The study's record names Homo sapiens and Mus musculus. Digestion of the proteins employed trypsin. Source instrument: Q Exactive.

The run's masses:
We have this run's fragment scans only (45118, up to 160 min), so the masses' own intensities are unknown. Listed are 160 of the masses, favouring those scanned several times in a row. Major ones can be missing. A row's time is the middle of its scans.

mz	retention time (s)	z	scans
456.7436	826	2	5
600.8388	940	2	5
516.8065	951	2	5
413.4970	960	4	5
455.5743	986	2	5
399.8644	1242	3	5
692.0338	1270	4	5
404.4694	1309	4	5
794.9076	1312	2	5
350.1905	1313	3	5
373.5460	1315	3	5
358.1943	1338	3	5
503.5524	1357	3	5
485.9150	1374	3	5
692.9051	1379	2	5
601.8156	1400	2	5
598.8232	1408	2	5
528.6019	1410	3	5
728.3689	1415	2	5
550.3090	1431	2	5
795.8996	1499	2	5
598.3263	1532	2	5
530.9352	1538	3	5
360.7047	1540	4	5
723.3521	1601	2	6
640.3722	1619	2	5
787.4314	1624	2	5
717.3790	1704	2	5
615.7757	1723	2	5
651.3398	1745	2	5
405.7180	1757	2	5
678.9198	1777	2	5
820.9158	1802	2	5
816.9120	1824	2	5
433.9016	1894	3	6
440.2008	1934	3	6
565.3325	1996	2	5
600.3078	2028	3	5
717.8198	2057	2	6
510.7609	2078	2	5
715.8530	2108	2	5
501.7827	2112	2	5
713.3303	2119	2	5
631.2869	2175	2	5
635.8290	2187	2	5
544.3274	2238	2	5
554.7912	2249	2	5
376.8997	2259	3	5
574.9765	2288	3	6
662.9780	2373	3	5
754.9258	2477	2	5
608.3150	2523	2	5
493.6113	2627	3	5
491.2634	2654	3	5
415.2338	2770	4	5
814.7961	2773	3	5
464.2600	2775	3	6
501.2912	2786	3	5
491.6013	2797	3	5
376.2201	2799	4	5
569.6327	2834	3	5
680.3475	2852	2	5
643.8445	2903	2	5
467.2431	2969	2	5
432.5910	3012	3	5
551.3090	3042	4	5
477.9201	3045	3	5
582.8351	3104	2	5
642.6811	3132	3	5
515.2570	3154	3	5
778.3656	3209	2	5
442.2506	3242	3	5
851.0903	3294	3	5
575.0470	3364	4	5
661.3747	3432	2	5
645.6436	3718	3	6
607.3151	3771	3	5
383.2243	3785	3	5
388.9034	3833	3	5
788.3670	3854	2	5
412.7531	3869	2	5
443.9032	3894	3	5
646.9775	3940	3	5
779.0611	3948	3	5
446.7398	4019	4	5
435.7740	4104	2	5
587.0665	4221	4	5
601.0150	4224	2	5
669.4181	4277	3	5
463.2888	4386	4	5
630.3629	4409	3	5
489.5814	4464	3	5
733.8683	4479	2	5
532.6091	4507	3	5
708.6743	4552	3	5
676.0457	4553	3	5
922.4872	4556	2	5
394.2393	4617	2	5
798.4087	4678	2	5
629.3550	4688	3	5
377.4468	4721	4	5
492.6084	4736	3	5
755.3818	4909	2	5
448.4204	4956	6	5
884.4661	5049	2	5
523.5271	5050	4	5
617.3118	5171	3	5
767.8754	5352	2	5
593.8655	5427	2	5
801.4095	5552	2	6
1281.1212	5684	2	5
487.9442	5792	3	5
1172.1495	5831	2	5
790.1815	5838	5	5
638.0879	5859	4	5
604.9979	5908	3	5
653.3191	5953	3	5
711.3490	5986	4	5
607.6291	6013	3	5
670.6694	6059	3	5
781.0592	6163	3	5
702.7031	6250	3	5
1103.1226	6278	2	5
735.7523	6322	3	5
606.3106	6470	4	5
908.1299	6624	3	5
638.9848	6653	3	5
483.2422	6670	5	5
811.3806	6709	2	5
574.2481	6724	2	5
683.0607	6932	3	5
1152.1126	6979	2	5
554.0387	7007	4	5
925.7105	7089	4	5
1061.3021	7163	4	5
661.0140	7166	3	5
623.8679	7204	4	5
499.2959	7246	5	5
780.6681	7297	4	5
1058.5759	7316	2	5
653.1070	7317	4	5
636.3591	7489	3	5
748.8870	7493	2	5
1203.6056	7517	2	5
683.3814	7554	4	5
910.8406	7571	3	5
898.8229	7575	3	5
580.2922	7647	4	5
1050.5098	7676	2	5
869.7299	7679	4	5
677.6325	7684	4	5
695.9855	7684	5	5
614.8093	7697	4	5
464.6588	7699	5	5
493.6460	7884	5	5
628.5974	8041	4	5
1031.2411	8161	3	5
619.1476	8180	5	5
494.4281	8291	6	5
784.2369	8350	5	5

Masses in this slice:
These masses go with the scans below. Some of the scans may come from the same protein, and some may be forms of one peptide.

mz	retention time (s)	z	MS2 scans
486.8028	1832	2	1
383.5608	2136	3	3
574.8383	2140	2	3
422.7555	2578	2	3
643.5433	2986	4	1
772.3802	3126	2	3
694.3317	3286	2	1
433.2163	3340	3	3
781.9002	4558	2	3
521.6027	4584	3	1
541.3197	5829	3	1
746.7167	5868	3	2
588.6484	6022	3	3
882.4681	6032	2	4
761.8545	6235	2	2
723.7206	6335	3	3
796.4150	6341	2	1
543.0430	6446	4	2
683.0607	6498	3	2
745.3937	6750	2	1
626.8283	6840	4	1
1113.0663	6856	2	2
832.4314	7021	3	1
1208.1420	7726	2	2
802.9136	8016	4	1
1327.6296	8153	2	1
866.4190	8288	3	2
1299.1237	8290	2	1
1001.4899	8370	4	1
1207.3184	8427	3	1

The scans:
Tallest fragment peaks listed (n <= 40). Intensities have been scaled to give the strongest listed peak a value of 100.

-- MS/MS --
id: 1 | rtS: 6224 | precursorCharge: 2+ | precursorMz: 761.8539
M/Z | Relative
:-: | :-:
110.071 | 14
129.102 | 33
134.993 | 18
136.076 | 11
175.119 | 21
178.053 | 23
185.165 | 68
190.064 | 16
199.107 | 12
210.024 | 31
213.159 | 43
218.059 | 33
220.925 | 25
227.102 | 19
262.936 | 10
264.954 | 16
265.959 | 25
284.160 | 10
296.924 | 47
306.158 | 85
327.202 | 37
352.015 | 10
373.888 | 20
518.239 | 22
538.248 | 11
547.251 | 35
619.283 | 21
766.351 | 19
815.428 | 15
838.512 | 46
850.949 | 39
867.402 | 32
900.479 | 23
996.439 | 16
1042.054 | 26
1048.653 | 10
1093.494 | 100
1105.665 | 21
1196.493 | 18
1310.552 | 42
Ranked matches:
* LVNCPETFTPDMR [99%]
Protein: Pyruvate dehydrogenase phosphatase regulatory subunit, mitochondrial (PDPR, Q8NCN5)
Fragment ions:
y1	175.119
a2	185.165
internal-NC-CO	190.064
internal-TP	199.107
b2	213.159
internal-NC	218.059
internal-PE	227.102
y2	306.158
b3	327.202
y4	518.239
y9-H2O++	538.248
y9++	547.251
y5	619.283
y6	766.351
y7	867.402
y8	996.439
y9	1093.494
y10	1196.493
y11	1310.552

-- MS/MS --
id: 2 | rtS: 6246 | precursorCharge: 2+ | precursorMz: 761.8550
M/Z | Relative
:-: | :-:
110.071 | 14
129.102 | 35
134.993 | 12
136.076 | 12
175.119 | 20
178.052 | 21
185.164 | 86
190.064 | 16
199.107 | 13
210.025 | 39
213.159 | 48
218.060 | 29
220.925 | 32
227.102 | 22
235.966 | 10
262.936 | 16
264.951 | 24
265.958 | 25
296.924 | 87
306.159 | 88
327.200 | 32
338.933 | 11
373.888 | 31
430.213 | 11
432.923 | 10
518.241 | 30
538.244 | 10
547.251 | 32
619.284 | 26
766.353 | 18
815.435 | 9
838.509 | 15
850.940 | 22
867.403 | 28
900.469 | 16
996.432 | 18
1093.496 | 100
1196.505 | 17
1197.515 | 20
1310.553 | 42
Same precursor as scan 1 and at about the same time. Shared peaks include that scan's y5, y6, y7, y8, y9, y9++, y10 and y11.
Ranked matches:
* LVNCPETFTPDMR [99%]
Protein: Pyruvate dehydrogenase phosphatase regulatory subunit, mitochondrial (PDPR, Q8NCN5)
Fragment ions:
y1	175.119
a2	185.164
internal-NC-CO	190.064
internal-TP	199.107
b2	213.159
internal-NC	218.060
internal-PE	227.102
y2	306.159
b3	327.200
b4	430.213
y4	518.241
y9-H2O++	538.244
y9++	547.251
y5	619.284
y6	766.353
y7	867.403
y8	996.432
y9	1093.496
y10	1196.505
y10 iso1	1197.515
y11	1310.553

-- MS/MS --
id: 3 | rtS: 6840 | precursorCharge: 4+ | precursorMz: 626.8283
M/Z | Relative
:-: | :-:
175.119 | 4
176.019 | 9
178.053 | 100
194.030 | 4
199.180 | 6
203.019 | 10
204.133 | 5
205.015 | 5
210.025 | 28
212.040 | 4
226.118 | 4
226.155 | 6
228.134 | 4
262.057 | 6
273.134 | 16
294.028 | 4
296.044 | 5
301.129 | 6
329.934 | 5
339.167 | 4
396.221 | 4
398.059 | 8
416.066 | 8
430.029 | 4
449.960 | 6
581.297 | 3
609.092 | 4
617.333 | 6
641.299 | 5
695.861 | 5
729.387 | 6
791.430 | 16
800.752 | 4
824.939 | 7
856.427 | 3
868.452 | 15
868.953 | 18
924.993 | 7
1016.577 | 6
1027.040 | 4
Ranked matches:
* NWQGGILSGGFEKNPKPIFTEGK [90%]
Protein: Pyruvate dehydrogenase phosphatase regulatory subunit, mitochondrial (PDPR, Q8NCN5)
Fragment ions:
y2	204.133
internal-GGI	228.134
a2	273.134
b2	301.129
y7++	396.221
y5	581.297
y7	791.430
y15++	824.939
b8	856.427
y16++	868.452
y16++ iso1	868.953
y17++	924.993
y9	1016.577
b19-H2O++	1027.040

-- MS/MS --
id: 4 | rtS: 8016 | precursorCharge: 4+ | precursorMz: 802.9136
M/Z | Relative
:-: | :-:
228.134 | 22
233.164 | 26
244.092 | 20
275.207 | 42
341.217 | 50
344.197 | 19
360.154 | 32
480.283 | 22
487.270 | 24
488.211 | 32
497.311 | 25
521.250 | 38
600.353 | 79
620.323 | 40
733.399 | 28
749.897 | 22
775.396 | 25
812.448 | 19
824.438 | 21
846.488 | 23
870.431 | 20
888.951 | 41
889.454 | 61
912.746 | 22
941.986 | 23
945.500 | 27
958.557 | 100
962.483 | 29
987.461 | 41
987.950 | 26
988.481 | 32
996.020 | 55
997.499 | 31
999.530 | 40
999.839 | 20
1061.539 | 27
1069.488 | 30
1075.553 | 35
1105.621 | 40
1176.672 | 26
Ranked matches:
* MKNLIPFDQMTIEDLNEAFPETKLDKK [90%]
Protein: ATP synthase peripheral stalk subunit d, mitochondrial (ATP5PD, O75947)
Fragment ions:
y2	275.207
internal-NLI	341.217
internal-PFD	360.154
b4	487.270
internal-PFDQ	488.211
b5	600.353
y14++	824.438
y22+++	870.431
y15++	888.951
y15++ iso1	889.454
y16++	945.500
y8	958.557
y17++	996.020
y18++	1061.539
y9	1105.621
y10	1176.672

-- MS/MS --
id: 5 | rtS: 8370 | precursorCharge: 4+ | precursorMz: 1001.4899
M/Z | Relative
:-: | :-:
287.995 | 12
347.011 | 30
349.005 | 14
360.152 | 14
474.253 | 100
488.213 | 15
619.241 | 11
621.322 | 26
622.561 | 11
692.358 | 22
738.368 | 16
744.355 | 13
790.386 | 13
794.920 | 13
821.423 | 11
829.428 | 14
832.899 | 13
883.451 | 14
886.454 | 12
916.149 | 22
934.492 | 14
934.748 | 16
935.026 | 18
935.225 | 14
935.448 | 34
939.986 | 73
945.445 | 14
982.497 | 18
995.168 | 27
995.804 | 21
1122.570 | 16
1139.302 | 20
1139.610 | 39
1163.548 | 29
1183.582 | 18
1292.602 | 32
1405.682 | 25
Ranked matches:
* IVEYEKEMEKMKNLIPFDQMTIEDLNEAFPETK [90%]
Protein: ATP synthase peripheral stalk subunit d, mitochondrial (ATP5PD, O75947)
Fragment ions:
internal-PFD	360.152
y4	474.253
internal-PFDQ	488.213
y5	621.322
y6	692.358
b14++	883.451
y8	935.448
b15++	939.986
y10	1163.548
b19++	1183.582
y11	1292.602
y12	1405.682

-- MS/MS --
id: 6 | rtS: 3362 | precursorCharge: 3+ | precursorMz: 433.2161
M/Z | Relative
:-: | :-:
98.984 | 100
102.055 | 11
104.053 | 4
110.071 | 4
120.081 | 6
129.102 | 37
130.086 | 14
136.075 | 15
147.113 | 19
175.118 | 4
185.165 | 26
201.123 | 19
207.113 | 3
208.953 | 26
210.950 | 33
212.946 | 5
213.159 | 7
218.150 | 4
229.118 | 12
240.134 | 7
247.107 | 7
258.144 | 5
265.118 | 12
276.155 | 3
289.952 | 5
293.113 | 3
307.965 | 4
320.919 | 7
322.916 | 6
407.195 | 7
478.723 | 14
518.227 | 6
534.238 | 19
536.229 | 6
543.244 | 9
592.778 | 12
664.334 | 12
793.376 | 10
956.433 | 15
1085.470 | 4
Ranked matches:
* IVEYEKEMEK [99%]
Protein: ATP synthase peripheral stalk subunit d, mitochondrial (ATP5PD, O75947)
Fragment ions:
imm. E	102.055
imm. M	104.053
y1-H2O	129.102
y1-NH3	130.086
imm. Y	136.075
y1	147.113
a2	185.165
b2	213.159
y2-H2O	258.144
y2	276.155
y3	407.195
y7++	478.723
y4-H2O	518.227
y8-H2O++	534.238
y8++	543.244
y9++	592.778
y5	664.334
y6	793.376
y7	956.433
y8	1085.470

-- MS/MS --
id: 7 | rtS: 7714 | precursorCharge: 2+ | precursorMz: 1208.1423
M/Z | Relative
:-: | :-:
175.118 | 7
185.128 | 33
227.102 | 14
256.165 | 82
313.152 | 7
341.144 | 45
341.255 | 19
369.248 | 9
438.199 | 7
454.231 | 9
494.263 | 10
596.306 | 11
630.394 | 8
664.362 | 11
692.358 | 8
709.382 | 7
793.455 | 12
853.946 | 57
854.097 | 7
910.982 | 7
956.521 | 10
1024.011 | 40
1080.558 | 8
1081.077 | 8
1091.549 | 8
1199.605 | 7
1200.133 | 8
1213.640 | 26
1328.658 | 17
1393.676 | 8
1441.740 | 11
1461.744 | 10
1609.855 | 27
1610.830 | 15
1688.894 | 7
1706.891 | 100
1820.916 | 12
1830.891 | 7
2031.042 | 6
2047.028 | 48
Ranked matches:
* LAALPENPPAIDWAYYKANVAK [99%]
Protein: ATP synthase peripheral stalk subunit d, mitochondrial (ATP5PD, O75947)
Fragment ions:
b2	185.128
internal-PE	227.102
b3	256.165
internal-PEN	341.144
a4	341.255
b4	369.248
internal-PENP	438.199
internal-LPEN	454.231
internal-PPAID	494.263
y6	630.394
b7-NH3	692.358
b7	709.382
y7	793.455
y15++	853.946
y16++	910.982
y8	956.521
y18++	1024.011
y19++	1080.558
prec-NH3++	1199.605
y10	1213.640
y11	1328.658
y12	1441.740
y14	1609.855
y15-H2O	1688.894
y15	1706.891
y16	1820.916
y18	2047.028

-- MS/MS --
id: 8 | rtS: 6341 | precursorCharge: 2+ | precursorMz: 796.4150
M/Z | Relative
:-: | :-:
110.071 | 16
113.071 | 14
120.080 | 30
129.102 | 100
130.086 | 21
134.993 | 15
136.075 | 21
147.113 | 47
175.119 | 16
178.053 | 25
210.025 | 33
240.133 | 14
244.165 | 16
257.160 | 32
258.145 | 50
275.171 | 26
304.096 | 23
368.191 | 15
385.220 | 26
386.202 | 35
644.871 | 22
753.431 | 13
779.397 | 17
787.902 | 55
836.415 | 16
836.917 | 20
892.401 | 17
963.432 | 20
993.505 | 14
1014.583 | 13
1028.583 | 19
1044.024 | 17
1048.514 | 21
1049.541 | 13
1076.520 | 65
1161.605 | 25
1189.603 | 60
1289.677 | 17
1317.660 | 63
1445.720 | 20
Ranked matches:
* GMDFIGRDALLQQK [99%]
Protein: Pyruvate dehydrogenase phosphatase regulatory subunit, mitochondrial (PDPR, Q8NCN5)
Fragment ions:
imm. F	120.080
y1-H2O	129.102
y1-NH3	130.086
y1	147.113
y2-H2O	257.160
y2-NH3	258.145
y2	275.171
b3	304.096
y3-H2O	385.220
y3-NH3	386.202
y11++	644.871
prec-NH3++	787.902
b8	892.401
b9	963.432
y9	1028.583
b10	1076.520
a11	1161.605
b11	1189.603
b12	1317.660
b13	1445.720

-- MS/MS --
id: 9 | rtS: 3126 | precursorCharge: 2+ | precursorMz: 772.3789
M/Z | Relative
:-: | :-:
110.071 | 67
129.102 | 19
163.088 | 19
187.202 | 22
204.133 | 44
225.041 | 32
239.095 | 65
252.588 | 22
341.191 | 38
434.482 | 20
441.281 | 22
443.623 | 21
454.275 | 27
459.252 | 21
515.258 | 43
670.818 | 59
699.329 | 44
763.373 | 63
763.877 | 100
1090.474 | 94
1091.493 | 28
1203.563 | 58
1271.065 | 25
Ranked matches:
* RKDDMELSDLHGK [90%]
Protein: Pyruvate dehydrogenase phosphatase regulatory subunit, mitochondrial (PDPR, Q8NCN5)
Fragment ions:
imm. H	110.071
y1-H2O	129.102
y2	204.133
y3	341.191
y4	454.275
b4	515.258
b11++	670.818
b12++	699.329
prec-H2O++	763.373
prec-NH3++	763.877
b9	1090.474
b10	1203.563

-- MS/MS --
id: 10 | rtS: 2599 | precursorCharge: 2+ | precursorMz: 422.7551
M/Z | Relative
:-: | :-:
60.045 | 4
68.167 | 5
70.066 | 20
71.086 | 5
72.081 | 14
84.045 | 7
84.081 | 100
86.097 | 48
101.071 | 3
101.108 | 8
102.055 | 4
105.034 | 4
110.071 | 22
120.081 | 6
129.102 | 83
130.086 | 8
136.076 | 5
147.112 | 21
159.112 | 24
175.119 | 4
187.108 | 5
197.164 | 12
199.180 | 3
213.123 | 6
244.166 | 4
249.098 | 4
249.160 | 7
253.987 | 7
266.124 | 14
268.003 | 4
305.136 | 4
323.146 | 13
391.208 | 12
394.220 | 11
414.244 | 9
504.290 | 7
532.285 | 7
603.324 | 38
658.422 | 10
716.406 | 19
Ranked matches:
* KLAYRPP [80%]
Protein: Cytochrome c1, heme protein, mitochondrial (CYC1, P08574) (or a close relative), if the peptide is right
Fragment ions:
imm. P	70.066
imm. K-NH3	84.081
imm. L/I	86.097
a1	101.108
imm. Y	136.076
y2	213.123
internal-AYR	391.208
prec-NH3++	414.244
internal-LAYR	504.290
y4	532.285
y5	603.324
y6	716.406

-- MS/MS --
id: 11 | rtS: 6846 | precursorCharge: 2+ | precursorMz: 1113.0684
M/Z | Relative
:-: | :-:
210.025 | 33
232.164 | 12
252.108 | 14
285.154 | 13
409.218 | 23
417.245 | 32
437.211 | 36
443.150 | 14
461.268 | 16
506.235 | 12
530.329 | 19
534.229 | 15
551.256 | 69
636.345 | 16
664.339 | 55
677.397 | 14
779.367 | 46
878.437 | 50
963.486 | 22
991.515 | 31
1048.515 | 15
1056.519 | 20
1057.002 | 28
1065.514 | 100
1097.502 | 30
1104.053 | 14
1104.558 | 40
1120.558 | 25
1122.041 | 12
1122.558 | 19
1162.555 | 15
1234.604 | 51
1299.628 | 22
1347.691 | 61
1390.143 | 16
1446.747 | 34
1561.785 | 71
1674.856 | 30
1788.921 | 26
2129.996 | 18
Ranked matches: no peptide assigned

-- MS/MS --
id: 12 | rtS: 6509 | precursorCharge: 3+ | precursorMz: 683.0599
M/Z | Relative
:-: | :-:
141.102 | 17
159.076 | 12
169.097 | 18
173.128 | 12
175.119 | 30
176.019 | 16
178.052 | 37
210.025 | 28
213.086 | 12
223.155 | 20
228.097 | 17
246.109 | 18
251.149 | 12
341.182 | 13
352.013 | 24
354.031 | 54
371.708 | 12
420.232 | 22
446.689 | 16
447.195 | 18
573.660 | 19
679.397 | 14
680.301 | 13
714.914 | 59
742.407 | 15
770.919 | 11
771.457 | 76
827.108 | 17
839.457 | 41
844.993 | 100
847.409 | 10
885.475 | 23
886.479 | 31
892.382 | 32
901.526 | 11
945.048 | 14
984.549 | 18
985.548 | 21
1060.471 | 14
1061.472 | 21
Ranked matches:
* TGSIFLAQTQDRLISLKR [90%]
Protein: Pyruvate dehydrogenase phosphatase regulatory subunit, mitochondrial (PDPR, Q8NCN5)
Fragment ions:
b2	159.076
y1	175.119
b3-H2O	228.097
b3	246.109
b4-H2O	341.182
y11++	679.397
y12++	714.914
y13++	771.457
y14++	844.993
y15++	901.526
y16++	945.048
Apparently also in the isolation window: KGFIGPGIDVPAPDMSTGER, charge 3, m/z 682.01; its peaks: y6 680.301, b9 885.475, y8 892.382, b10 984.549, y10 1060.471

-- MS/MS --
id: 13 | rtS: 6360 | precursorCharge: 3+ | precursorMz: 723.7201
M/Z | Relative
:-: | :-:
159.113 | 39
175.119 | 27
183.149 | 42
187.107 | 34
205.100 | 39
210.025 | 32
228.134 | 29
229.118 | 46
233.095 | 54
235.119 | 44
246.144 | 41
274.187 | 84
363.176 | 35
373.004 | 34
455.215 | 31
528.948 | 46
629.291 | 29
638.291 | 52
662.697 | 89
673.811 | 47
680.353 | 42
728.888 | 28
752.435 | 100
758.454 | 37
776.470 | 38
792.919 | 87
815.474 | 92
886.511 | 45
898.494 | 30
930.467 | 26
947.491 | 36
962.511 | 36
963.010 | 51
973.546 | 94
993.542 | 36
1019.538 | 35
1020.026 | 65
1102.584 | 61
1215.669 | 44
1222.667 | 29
Ranked matches:
* LDKKKYPYWPHQPIENL [90%]
Protein: ATP synthase peripheral stalk subunit d, mitochondrial (ATP5PD, O75947)
Fragment ions:
y2-H2O	228.134
b2	229.118
y2	246.144
internal-PHQ	363.176
b11++	728.888
b6-H2O	758.454
b6	776.470
b12++	792.919
y8-NH3	930.467
y8	947.491
b15++	962.511
b15++ iso1	963.010
b16++	1019.538
y16-NH3++	1020.026
b9	1222.667

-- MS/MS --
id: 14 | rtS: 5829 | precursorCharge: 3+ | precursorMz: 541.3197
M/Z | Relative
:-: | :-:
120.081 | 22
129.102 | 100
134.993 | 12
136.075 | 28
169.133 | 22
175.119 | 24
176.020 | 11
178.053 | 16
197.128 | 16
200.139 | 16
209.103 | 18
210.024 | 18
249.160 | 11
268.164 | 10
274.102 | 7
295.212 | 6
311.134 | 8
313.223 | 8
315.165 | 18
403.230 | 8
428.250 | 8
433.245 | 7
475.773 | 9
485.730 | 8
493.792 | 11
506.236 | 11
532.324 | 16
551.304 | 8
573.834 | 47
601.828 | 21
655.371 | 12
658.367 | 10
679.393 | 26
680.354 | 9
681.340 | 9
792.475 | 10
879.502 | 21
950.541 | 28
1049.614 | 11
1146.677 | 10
Ranked matches:
* AKLYPVASLFTQKR [99%]
Protein: Pyruvate dehydrogenase phosphatase regulatory subunit, mitochondrial (PDPR, Q8NCN5)
Fragment ions:
imm. F	120.081
imm. Y	136.075
internal-PV-CO	169.133
y1	175.119
internal-PV	197.128
b2	200.139
internal-PVA	268.164
b3-H2O	295.212
b3	313.223
y8++	475.773
y4	532.324
y10++	573.834
y11++	655.371
y5	679.393
y6	792.475
y7	879.502
y8	950.541
y9	1049.614
y10	1146.677

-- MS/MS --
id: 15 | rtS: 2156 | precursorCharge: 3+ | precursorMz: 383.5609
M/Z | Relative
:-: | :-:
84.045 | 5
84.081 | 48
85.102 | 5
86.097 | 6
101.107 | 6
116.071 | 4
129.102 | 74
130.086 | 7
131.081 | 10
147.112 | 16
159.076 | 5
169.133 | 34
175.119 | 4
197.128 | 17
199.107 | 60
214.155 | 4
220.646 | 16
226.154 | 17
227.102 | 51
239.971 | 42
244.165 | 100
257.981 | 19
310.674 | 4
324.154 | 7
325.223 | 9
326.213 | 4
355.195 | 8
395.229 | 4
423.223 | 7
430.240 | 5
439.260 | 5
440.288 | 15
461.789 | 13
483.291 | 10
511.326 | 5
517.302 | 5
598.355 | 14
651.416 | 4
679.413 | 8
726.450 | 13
Ranked matches:
* PEPVKSAPVPK [99%]
Protein: Histone H2B type 1-M (H2BC14, Q99879)
Fragment ions:
imm. E-H2O	84.045
imm. K-NH3	84.081
imm. K	101.107
y1-H2O	129.102
y1-NH3	130.086
internal-SA-CO	131.081
y1	147.112
internal-SA	159.076
internal-PV-CO	169.133
internal-PV	197.128
a2	199.107
y4++	220.646
y2-H2O	226.154
b2	227.102
y2	244.165
b6-H2O++	310.674
b3	324.154
y3-H2O	325.223
b7++	355.195
a4	395.229
b4	423.223
y4	440.288
y9++	461.789
internal-PVKSA	483.291
y5	511.326
y10-H2O++	517.302
y6	598.355
y7	726.450

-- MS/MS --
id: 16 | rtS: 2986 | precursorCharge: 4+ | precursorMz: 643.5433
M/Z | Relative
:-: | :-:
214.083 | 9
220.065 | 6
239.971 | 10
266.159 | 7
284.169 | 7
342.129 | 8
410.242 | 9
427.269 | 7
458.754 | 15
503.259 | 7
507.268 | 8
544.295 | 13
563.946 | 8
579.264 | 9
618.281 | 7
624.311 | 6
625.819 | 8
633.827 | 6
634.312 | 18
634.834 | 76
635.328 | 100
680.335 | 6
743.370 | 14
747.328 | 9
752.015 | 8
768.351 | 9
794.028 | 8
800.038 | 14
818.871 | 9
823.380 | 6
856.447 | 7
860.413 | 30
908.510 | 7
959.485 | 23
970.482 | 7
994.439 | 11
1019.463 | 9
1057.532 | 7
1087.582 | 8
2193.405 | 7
Ranked matches:
* SSGSSEGQSKTESDFSNLDSEKHK [90%]
Protein: tRNA N(3)-cytidine methyltransferase METTL8, mitochondrial (METTL8, Q9H825)
Fragment ions:
b3-H2O	214.083
y2-H2O	266.159
y2	284.169
y6	743.370
y13++	768.351
y14++	818.871
y7	856.447
y8	970.482
y9	1057.532

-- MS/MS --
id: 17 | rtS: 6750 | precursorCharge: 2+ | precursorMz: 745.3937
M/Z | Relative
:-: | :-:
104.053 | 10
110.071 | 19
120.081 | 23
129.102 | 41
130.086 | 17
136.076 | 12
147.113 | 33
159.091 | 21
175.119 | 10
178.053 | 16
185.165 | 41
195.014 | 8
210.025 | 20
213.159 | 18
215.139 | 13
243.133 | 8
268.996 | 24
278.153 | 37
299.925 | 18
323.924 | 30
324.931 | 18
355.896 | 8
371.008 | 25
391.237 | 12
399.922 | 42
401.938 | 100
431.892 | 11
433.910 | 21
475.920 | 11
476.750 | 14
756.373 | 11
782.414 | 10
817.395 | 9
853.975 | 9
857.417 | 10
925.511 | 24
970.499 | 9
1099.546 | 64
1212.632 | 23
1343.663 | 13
Ranked matches:
* RMPELETLEIMK [99%]
Protein: Pyruvate dehydrogenase phosphatase regulatory subunit, mitochondrial (PDPR, Q8NCN5)
Fragment ions:
imm. M	104.053
y1-H2O	129.102
y1-NH3	130.086
y1	147.113
y2	278.153
y3	391.237
b8-H2O++	476.750
b6	756.373
b7	857.417
b8	970.499
b9	1099.546
b10	1212.632
b11	1343.663

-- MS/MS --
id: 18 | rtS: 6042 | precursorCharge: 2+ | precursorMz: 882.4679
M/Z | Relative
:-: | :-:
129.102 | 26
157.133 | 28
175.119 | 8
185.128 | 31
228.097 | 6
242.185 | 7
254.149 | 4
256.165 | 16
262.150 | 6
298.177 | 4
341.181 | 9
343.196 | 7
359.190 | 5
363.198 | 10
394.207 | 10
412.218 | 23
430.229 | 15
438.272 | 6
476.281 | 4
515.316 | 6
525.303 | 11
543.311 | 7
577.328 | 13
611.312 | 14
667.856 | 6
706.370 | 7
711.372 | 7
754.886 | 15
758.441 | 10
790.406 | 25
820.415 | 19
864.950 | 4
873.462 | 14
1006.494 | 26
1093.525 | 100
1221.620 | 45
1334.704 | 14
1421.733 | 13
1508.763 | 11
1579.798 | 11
Ranked matches:
* AIASSLKSWNETLTSR [99%]
Protein: ATP synthase peripheral stalk subunit d, mitochondrial (ATP5PD, O75947)
Fragment ions:
a2	157.133
y1	175.119
b2	185.128
internal-LK	242.185
b3	256.165
y2	262.150
b4	343.196
internal-IASS	359.190
y3	363.198
b5-H2O	412.218
b5	430.229
y4	476.281
a6	515.316
b6-H2O	525.303
b6	543.311
y5	577.328
y10++	611.312
y11++	667.856
y6	706.370
y12++	711.372
y13++	754.886
b8	758.441
y14++	790.406
y7	820.415
prec-H2O++	873.462
y8	1006.494
y9	1093.525
y10	1221.620
y11	1334.704
y12	1421.733
y13	1508.763
y14	1579.798

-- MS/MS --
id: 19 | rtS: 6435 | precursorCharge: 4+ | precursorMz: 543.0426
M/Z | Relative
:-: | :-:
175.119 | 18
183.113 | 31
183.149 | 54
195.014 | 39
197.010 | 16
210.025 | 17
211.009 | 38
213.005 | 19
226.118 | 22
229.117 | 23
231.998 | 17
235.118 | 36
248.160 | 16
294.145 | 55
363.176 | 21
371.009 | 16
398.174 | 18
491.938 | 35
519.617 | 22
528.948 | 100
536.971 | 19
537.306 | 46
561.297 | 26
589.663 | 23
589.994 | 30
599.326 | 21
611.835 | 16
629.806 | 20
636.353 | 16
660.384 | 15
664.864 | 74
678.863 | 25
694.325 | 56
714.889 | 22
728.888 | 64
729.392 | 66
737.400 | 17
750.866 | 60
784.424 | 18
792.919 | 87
Same neutral mass as scan 13, at another charge. The peaks in common include scan 13's b2, b11++ and b12++.
Ranked matches:
* LDKKKYPYWPHQPIENL [90%]
Protein: ATP synthase peripheral stalk subunit d, mitochondrial (ATP5PD, O75947)
Fragment ions:
b2	229.117
internal-PHQ	363.176
b12+++	528.948
b13+++	561.297
b9++	611.835
b11++	728.888
b11++ iso1	729.392
b12++	792.919

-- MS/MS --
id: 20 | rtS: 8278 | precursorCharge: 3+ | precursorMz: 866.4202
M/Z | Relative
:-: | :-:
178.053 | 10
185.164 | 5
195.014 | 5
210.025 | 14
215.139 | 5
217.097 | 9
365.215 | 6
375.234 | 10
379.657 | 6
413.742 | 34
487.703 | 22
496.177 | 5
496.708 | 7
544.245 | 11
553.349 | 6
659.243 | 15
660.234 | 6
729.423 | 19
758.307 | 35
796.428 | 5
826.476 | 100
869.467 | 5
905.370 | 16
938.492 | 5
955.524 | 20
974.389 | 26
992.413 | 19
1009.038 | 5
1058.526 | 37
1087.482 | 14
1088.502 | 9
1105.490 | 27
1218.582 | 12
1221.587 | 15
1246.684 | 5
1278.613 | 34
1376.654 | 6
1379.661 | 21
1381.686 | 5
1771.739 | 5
Ranked matches:
* HGGEDYVFSLLTGYCEPPTGVSLR [99%]
Protein: Cytochrome c1, heme protein, mitochondrial (CYC1, P08574)
Fragment ions:
internal-LT	215.139
y7++	365.215
y3	375.234
b7++	379.657
y8++	413.742
b9-H2O++	487.703
b5	496.177
b9++	496.708
b10-H2O++	544.245
b6	659.243
y7	729.423
b7	758.307
y8	826.476
b8	905.370
y9-NH3	938.492
y9	955.524
b9-H2O	974.389
b9	992.413
y10	1058.526
b10-H2O	1087.482
b10	1105.490
b11	1218.582
y11	1221.587
y12	1278.613
b13	1376.654
y13	1379.661

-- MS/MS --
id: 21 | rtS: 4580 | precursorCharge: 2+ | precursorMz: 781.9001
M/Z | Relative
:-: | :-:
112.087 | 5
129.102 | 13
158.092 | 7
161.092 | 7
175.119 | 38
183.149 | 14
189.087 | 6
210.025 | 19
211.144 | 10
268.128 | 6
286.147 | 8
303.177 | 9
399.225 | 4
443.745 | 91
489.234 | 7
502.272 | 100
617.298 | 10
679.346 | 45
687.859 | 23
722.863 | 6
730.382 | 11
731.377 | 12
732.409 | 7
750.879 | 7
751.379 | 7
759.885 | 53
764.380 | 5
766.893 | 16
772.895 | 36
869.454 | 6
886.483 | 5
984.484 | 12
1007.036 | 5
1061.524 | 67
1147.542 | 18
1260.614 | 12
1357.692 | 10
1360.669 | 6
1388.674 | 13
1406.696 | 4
Ranked matches:
* TSPLYDRLDAQGAR [99%]
Protein: Pyruvate dehydrogenase phosphatase regulatory subunit, mitochondrial (PDPR, Q8NCN5)
Fragment ions:
imm. R-NH3	112.087
y1-NH3	158.092
a2	161.092
y1	175.119
internal-PL-CO	183.149
b2	189.087
internal-PL	211.144
b3-H2O	268.128
y3-NH3	286.147
y3	303.177
b4	399.225
y8++	443.745
internal-PLYD	489.234
y5	502.272
y6	617.298
y12-NH3++	679.346
y12++	687.859
y13-NH3++	722.863
y7	730.382
y13++	731.377
prec-H2O++	772.895
y8-NH3	869.454
y8	886.483
y9-NH3	984.484
b9	1061.524
y10-NH3	1147.542
b11	1260.614
y12-NH3	1357.692
b13	1388.674

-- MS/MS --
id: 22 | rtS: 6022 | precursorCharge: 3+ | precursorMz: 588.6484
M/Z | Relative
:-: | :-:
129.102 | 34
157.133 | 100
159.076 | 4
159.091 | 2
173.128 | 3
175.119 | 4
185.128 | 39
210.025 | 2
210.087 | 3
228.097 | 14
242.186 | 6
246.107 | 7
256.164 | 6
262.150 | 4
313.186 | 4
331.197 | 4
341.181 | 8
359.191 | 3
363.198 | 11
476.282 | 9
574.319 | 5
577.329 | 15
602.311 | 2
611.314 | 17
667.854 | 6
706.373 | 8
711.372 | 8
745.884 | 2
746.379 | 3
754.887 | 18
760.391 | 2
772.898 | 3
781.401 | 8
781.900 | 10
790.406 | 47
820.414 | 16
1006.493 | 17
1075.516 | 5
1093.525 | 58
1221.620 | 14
The same neutral mass as scan 18, in a different charge state and at about the same time. Recurring here: that scan's y8, y9, y10, y10++, y11++, y12++, y13++ and y14++.
Ranked matches:
* AIASSLKSWNETLTSR [99%]
Protein: ATP synthase peripheral stalk subunit d, mitochondrial (ATP5PD, O75947)
Fragment ions:
a2	157.133
internal-AS	159.076
imm. W	159.091
y1	175.119
b2	185.128
internal-ASS-H2O	228.097
internal-LK	242.186
internal-ASS	246.107
b3	256.164
y2	262.150
internal-IASS	359.191
y3	363.198
y4	476.282
y5	577.329
y10-H2O++	602.311
y10++	611.314
y11++	667.854
y6	706.373
y12++	711.372
y13-H2O++	745.884
y13-NH3++	746.379
y13++	754.887
y14-H2O++	781.401
y14-NH3++	781.900
y14++	790.406
y7	820.414
y8	1006.493
y9-H2O	1075.516
y9	1093.525
y10	1221.620

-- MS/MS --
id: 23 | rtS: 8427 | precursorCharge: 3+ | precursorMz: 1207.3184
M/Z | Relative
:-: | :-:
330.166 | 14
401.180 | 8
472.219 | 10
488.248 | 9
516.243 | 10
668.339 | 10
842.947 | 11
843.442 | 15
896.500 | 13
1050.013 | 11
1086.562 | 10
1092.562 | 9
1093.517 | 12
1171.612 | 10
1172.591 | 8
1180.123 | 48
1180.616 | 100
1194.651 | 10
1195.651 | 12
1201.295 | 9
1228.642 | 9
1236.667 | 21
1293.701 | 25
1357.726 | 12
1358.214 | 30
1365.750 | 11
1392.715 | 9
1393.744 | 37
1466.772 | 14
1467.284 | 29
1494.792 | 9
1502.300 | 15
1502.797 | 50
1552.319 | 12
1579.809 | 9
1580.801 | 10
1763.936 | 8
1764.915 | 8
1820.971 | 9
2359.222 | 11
Ranked matches:
* TIDWVAFAEIIPQNQKAIASSLKSWNETLTSR as its M+2 isotope [45%]
* TIDWVAFAEIIPQN[Deamidated]QKAIASSLKSWNETLTSR as its M+1 isotope [30%]
* TIDWVAFAEIIPQNQ[Deamidated]KAIASSLKSWNETLTSR as its M+1 isotope [10%]
* TIDWVAFAEIIPQ[Deamidated]NQKAIASSLKSWNETLTSR as its M+1 isotope [5%]
Protein: ATP synthase peripheral stalk subunit d, mitochondrial (ATP5PD, O75947)
Fragment ions under the best match:
b3	330.166
internal-DWV	401.180
internal-DWVA	472.219
a4	488.248
b4	516.243
b6-H2O	668.339
y9	1093.517
y21-NH3++	1171.612
y21++	1180.123
y21++ iso1	1180.616
y22++	1236.667
y24++	1357.726
y26++	1466.772
y26++ iso1	1467.284
y27++	1502.300
y27++ iso1	1502.797
y14	1579.809
b14-H2O	1580.801
y16	1763.936
y21	2359.222

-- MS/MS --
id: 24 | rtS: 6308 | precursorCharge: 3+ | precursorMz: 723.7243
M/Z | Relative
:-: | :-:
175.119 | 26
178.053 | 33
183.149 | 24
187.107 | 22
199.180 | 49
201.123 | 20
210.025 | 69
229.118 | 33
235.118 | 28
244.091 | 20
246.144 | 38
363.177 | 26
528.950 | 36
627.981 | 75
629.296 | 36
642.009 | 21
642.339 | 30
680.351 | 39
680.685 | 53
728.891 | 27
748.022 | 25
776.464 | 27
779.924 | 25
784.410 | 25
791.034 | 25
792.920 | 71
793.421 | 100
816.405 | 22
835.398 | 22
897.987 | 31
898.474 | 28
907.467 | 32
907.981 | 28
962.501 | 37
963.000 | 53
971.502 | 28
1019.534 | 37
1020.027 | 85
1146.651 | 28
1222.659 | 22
The same neutral mass as scan 19, in a different charge state, but 2 min earlier. The peaks in common include that scan's b2, b11++ and b12++.
Ranked matches:
* LDKKKYPYWPHQPIENL [99%]
Protein: ATP synthase peripheral stalk subunit d, mitochondrial (ATP5PD, O75947)
Fragment ions:
a2	201.123
b2	229.118
y2	246.144
internal-PHQ	363.177
b11++	728.891
b6	776.464
b12-NH3++	784.410
b12++	792.920
b12++ iso1	793.421
b14++	897.987
b15++	962.501
b15++ iso1	963.000
b16++	1019.534
y16-NH3++	1020.027
b9	1222.659

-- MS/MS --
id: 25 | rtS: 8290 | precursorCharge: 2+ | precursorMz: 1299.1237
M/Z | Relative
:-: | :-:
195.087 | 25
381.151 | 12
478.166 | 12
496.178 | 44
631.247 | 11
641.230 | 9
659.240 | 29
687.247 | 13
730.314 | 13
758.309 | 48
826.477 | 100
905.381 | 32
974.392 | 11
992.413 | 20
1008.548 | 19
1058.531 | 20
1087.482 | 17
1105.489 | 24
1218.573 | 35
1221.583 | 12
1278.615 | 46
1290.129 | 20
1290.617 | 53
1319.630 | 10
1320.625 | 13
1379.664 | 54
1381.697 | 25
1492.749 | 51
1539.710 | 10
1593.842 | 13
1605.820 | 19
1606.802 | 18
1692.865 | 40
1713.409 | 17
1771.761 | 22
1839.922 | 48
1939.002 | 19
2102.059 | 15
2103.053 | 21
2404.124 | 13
The same neutral mass as scan 20, in a different charge state and at about the same time. Shared peaks include scan 20's b9, b10, b11, y8, y10, y11, y12 and y13.
Ranked matches:
* HGGEDYVFSLLTGYCEPPTGVSLR [99%]
Protein: Cytochrome c1, heme protein, mitochondrial (CYC1, P08574)
Fragment ions:
b2	195.087
b4	381.151
b5-H2O	478.166
b5	496.178
a6	631.247
b6-H2O	641.230
b6	659.240
a7	730.314
b7	758.309
y8	826.477
b8	905.381
b9-H2O	974.392
b9	992.413
y10	1058.531
b10-H2O	1087.482
b10	1105.489
b11	1218.573
y11	1221.583
y12	1278.615
prec-H2O++	1290.129
prec-NH3++	1290.617
b12	1319.630
b12 iso1	1320.625
y13	1379.664
y14	1492.749
b14	1539.710
y15	1605.820
y16	1692.865
b16	1771.761
y17	1839.922
y18	1939.002
y19	2102.059
y19 iso1	2103.053

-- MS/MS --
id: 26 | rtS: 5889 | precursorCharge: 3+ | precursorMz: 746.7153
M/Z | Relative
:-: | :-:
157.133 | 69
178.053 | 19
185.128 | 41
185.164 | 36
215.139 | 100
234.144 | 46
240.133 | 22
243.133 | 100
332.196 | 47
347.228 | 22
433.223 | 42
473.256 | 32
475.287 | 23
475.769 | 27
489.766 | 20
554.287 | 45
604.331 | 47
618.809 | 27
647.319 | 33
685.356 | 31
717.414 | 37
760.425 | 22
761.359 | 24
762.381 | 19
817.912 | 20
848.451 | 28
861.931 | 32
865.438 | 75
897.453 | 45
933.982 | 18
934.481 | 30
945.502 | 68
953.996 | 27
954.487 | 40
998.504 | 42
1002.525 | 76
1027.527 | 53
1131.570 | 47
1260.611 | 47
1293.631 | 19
Ranked matches:
* LEEKVEHLEEGPMIEQLSK [99%]
Protein: Large ribosomal subunit protein mL42 (MRPL42, Q9Y6G3)
Fragment ions:
a2	215.139
y2	234.144
b2	243.133
y3	347.228
b7++	433.223
y8++	473.256
y4	475.287
b8++	489.766
b9++	554.287
y5	604.331
b10++	618.809
b11++	647.319
y6	717.414
b13++	761.359
b14++	817.912
y7	848.451
b7	865.438
y16++	933.982
y16++ iso1	934.481
y8	945.502
y17++	998.504
y9	1002.525
y10	1131.570
y11	1260.611
b11	1293.631

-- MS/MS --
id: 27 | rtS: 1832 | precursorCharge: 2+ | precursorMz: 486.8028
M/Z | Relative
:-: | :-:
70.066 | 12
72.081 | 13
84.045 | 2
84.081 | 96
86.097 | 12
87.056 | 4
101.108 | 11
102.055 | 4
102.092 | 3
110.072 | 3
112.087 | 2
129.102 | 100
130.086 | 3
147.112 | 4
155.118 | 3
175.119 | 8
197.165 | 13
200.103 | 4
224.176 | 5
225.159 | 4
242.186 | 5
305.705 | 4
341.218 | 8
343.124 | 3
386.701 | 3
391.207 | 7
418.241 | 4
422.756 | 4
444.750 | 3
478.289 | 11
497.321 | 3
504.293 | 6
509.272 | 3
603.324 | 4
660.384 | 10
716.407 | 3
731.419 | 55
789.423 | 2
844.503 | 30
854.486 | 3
Ranked matches:
* KLAYRPPK [99%]
Protein: Cytochrome c1, heme protein, mitochondrial (CYC1, P08574)
Fragment ions:
imm. P	70.066
imm. K-NH3	84.081
imm. L/I	86.097
a1	101.108
imm. R-NH3	112.087
y1-H2O	129.102
y1-NH3	130.086
y1	147.112
b2-H2O	224.176
b2-NH3	225.159
b2	242.186
y3	341.218
internal-AYR	391.207
y7++	422.756
prec-NH3++	478.289
y4	497.321
internal-LAYR	504.293
y5	660.384
y6	731.419
y7	844.503

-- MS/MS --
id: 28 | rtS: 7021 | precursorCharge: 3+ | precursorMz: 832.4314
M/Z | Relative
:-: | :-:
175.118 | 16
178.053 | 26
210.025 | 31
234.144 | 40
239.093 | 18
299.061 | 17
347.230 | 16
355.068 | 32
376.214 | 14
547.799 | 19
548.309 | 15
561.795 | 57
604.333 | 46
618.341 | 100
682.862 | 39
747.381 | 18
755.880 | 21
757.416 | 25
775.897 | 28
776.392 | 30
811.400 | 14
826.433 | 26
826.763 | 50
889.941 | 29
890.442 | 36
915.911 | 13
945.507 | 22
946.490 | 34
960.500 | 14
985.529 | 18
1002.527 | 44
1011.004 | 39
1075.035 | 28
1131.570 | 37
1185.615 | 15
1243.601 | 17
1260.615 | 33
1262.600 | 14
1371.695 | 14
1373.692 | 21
Compared with scan 26, the neutral mass is about 257.15 Da heavier. Shared peaks include that scan's y2, y3, y5, y8, y9, y10 and y11. Moved by the same mass, divided by the ion's charge: scan 26's b7++ to 561.795 (b9++ here), b8++ to 618.341 (b10++ here), b9++ to 682.862 (b11++ here), b10++ to 747.381 (b12++ here), b11++ to 775.897 (b13++ here).
Ranked matches:
* TRLEEKVEHLEEGPMIEQLSK [99%]
Protein: Large ribosomal subunit protein mL42 (MRPL42, Q9Y6G3)
Fragment ions:
y2	234.144
y3	347.230
b9++	561.795
y5	604.333
b10++	618.341
b11++	682.862
b12++	747.381
y13++	755.880
b6	757.416
b13++	775.897
y14-H2O++	811.400
prec-H2O+++	826.433
prec-NH3+++	826.763
b15++	889.941
b15++ iso1	890.442
y8	945.507
b16++	946.490
b8	985.529
y9	1002.527
b17++	1011.004
b18++	1075.035
y10	1131.570
y11-NH3	1243.601
y11	1260.615
y12	1373.692

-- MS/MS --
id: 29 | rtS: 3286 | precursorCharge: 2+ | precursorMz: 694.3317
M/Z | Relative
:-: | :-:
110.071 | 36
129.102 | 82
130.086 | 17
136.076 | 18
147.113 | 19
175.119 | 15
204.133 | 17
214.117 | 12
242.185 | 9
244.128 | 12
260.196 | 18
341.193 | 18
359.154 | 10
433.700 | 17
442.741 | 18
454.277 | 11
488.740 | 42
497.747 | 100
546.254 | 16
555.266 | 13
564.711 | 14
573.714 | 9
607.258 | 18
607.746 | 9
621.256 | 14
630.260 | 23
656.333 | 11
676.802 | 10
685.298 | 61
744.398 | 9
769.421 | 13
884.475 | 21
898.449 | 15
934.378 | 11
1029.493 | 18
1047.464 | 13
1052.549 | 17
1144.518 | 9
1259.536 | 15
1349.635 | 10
Compared with scan 9, this peptide measures about 156.09 Da lighter. The peaks in common include that scan's y2, y3 and y4. Shifted by that mass: that scan's b4 to 359.154 (b3 here), b9 to 934.378 (b8 here), b10 to 1047.464 (b9 here).
Ranked matches:
* KDDMELSDLHGK [99%]
Protein: Pyruvate dehydrogenase phosphatase regulatory subunit, mitochondrial (PDPR, Q8NCN5)
Fragment ions:
imm. H	110.071
y1-H2O	129.102
y1-NH3	130.086
y1	147.113
y2	204.133
b2	244.128
y3	341.193
b3	359.154
y4	454.277
y6	656.333
y7	769.421
y8	898.449
b8	934.378
y9	1029.493
b9	1047.464
y10	1144.518
y11	1259.536

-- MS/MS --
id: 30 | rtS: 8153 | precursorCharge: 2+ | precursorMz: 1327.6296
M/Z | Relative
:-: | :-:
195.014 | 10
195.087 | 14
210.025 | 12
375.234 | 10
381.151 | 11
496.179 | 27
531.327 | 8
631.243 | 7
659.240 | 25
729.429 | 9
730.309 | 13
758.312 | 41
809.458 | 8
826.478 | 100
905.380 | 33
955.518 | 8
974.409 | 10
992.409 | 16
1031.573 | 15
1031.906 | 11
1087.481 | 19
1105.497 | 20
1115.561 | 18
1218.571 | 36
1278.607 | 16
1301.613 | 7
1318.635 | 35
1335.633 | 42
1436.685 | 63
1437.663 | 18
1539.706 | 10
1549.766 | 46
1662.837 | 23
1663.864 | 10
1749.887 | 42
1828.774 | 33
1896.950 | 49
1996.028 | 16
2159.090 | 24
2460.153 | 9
Compared with scan 20, this peptide measures about 57.01 Da heavier. Recurring here: scan 20's b8, b9, b10, b11, y3, y7, y8 and y9. Shifted by that mass: that scan's y11 to 1278.607, y12 to 1335.633, y13 to 1436.685.
Ranked matches:
* HGGEDYVFSLLTGYC[Carbamidomethyl]EPPTGVSLR [99%]
Protein: Cytochrome c1, heme protein, mitochondrial (CYC1, P08574)
Fragment ions:
b2	195.087
y3	375.234
b4	381.151
b5	496.179
y5	531.327
a6	631.243
b6	659.240
y7	729.429
b7	758.312
y8-NH3	809.458
y8	826.478
b8	905.380
y9	955.518
b9-H2O	974.409
b9	992.409
b10-H2O	1087.481
b10	1105.497
y10	1115.561
b11	1218.571
y11	1278.607
b12-H2O	1301.613
prec-H2O++	1318.635
y12	1335.633
y13	1436.685
b14	1539.706
y14	1549.766
y15	1662.837
y16	1749.887
b16	1828.774
y17	1896.950
y18	1996.028
y19	2159.090
y22	2460.153

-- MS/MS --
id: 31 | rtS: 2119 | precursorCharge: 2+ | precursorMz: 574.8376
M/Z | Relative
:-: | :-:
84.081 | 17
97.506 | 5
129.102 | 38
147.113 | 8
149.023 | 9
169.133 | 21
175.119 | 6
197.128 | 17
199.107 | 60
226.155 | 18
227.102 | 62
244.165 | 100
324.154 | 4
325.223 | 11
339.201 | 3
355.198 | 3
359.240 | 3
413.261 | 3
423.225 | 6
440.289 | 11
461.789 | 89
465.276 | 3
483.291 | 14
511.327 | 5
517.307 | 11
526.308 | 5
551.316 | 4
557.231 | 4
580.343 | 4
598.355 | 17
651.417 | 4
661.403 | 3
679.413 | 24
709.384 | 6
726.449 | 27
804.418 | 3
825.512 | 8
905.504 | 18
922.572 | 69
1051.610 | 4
Same neutral mass as scan 15, in a different charge state. The peaks in common include scan 15's b7++, y1, y2, y4, y5, y6, y7 and y9++.
Ranked matches:
* PEPVKSAPVPK [99%]
Protein: Histone H2B type 1-M (H2BC14, Q99879)
Fragment ions:
imm. K-NH3	84.081
y1-H2O	129.102
y1	147.113
internal-PV-CO	169.133
internal-PV	197.128
a2	199.107
y2-H2O	226.155
b2	227.102
y2	244.165
b3	324.154
y3-H2O	325.223
b7++	355.198
y8++	413.261
b4	423.225
y4	440.289
y9++	461.789
internal-PVKSA	483.291
y5	511.327
y10-H2O++	517.307
y10++	526.308
b5	551.316
y6-H2O	580.343
y6	598.355
b7	709.384
y7	726.449
y8	825.512
b9	905.504
y9	922.572
y10	1051.610

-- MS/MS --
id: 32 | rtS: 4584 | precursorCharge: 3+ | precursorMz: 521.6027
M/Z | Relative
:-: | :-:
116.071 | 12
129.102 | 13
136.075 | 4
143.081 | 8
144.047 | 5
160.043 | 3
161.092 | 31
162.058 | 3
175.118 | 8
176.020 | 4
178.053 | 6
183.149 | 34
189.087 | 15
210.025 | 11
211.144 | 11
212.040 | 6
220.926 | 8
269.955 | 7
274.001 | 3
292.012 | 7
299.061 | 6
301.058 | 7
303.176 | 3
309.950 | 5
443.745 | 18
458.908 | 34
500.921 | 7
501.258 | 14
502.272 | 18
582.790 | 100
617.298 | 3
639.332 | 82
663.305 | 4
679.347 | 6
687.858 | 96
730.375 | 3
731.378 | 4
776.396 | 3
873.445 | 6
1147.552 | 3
The same neutral mass as scan 21, in a different charge state and at about the same time. The peaks in common include that scan's y1, y3, y5, y6, y7, y8++, y12++ and y13++.
Ranked matches:
* TSPLYDRLDAQGAR [99%]
Protein: Pyruvate dehydrogenase phosphatase regulatory subunit, mitochondrial (PDPR, Q8NCN5)
Fragment ions:
imm. Y	136.075
a2	161.092
y1	175.118
internal-PL-CO	183.149
b2	189.087
internal-PL	211.144
y3	303.176
y8++	443.745
y12+++	458.908
y9++	501.258
y5	502.272
y10++	582.790
y6	617.298
y11++	639.332
y12-NH3++	679.347
y12++	687.858
y7	730.375
y13++	731.378
y10-NH3	1147.552

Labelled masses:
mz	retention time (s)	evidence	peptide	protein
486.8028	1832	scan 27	KLAYRPPK	CYC1
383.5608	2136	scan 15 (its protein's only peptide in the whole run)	PEPVKSAPVPK	H2BC14 (rests on one peptide)
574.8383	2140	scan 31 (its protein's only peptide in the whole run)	PEPVKSAPVPK	H2BC14 (rests on one peptide)
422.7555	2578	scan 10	KLAYRPP (uncertain)	CYC1 (or a close relative), if the peptide is right
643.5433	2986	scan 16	SSGSSEGQSKTESDFSNLDSEKHK	METTL8
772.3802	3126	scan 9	RKDDMELSDLHGK	PDPR
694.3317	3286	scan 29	KDDMELSDLHGK	PDPR
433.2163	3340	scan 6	IVEYEKEMEK	ATP5PD
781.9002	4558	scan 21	TSPLYDRLDAQGAR	PDPR
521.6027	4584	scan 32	TSPLYDRLDAQGAR	PDPR
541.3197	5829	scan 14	AKLYPVASLFTQKR	PDPR
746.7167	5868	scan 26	LEEKVEHLEEGPMIEQLSK	MRPL42
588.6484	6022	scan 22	AIASSLKSWNETLTSR	ATP5PD
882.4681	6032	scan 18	AIASSLKSWNETLTSR	ATP5PD
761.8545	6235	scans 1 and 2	LVNCPETFTPDMR	PDPR
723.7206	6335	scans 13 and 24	LDKKKYPYWPHQPIENL	ATP5PD
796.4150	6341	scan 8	GMDFIGRDALLQQK	PDPR
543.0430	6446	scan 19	LDKKKYPYWPHQPIENL	ATP5PD
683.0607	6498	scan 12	TGSIFLAQTQDRLISLKR	PDPR
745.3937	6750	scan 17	RMPELETLEIMK	PDPR
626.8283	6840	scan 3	NWQGGILSGGFEKNPKPIFTEGK	PDPR
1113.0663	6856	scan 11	unknown	-
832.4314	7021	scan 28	TRLEEKVEHLEEGPMIEQLSK	MRPL42
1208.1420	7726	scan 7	LAALPENPPAIDWAYYKANVAK	ATP5PD
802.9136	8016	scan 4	MKNLIPFDQMTIEDLNEAFPETKLDKK	ATP5PD
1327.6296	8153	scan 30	HGGEDYVFSLLTGYC[Carbamidomethyl]EPPTGVSLR	CYC1
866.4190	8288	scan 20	HGGEDYVFSLLTGYCEPPTGVSLR	CYC1
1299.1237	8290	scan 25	HGGEDYVFSLLTGYCEPPTGVSLR	CYC1
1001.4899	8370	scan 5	IVEYEKEMEKMKNLIPFDQMTIEDLNEAFPETK	ATP5PD
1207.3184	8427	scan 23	TIDWVAFAEIIPQNQKAIASSLKSWNETLTSR as its M+2 isotope (uncertain)	ATP5PD

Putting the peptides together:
- Scans 1, 2, 3, 8, 9, 12, 14, 17, 21, 29 and 32: 9 peptides of Pyruvate dehydrogenase phosphatase regulatory subunit, mitochondrial (PDPR, Q8NCN5). These scans cover residues 125-142, 295-317, 342-366, 459-472, 746-759 and 853-879 of its 879 residues.
- Scans 4, 5, 6, 7, 13, 18, 19, 22, 23 and 24: 7 peptides of ATP synthase peripheral stalk subunit d, mitochondrial (ATP5PD, O75947). These scans cover residues 10-63 and 112-161 of its 161 residues.
- Scans 20, 25, 27 and 30: 2 peptides of Cytochrome c1, heme protein, mitochondrial (CYC1, P08574). These scans cover residues 205-228 and 318-325 of its 325 residues. Scan 10 may belong here too.
- Scans 26 and 28: 2 peptides of Large ribosomal subunit protein mL42 (MRPL42, Q9Y6G3). These scans cover residues 94-114 of its 142 residues.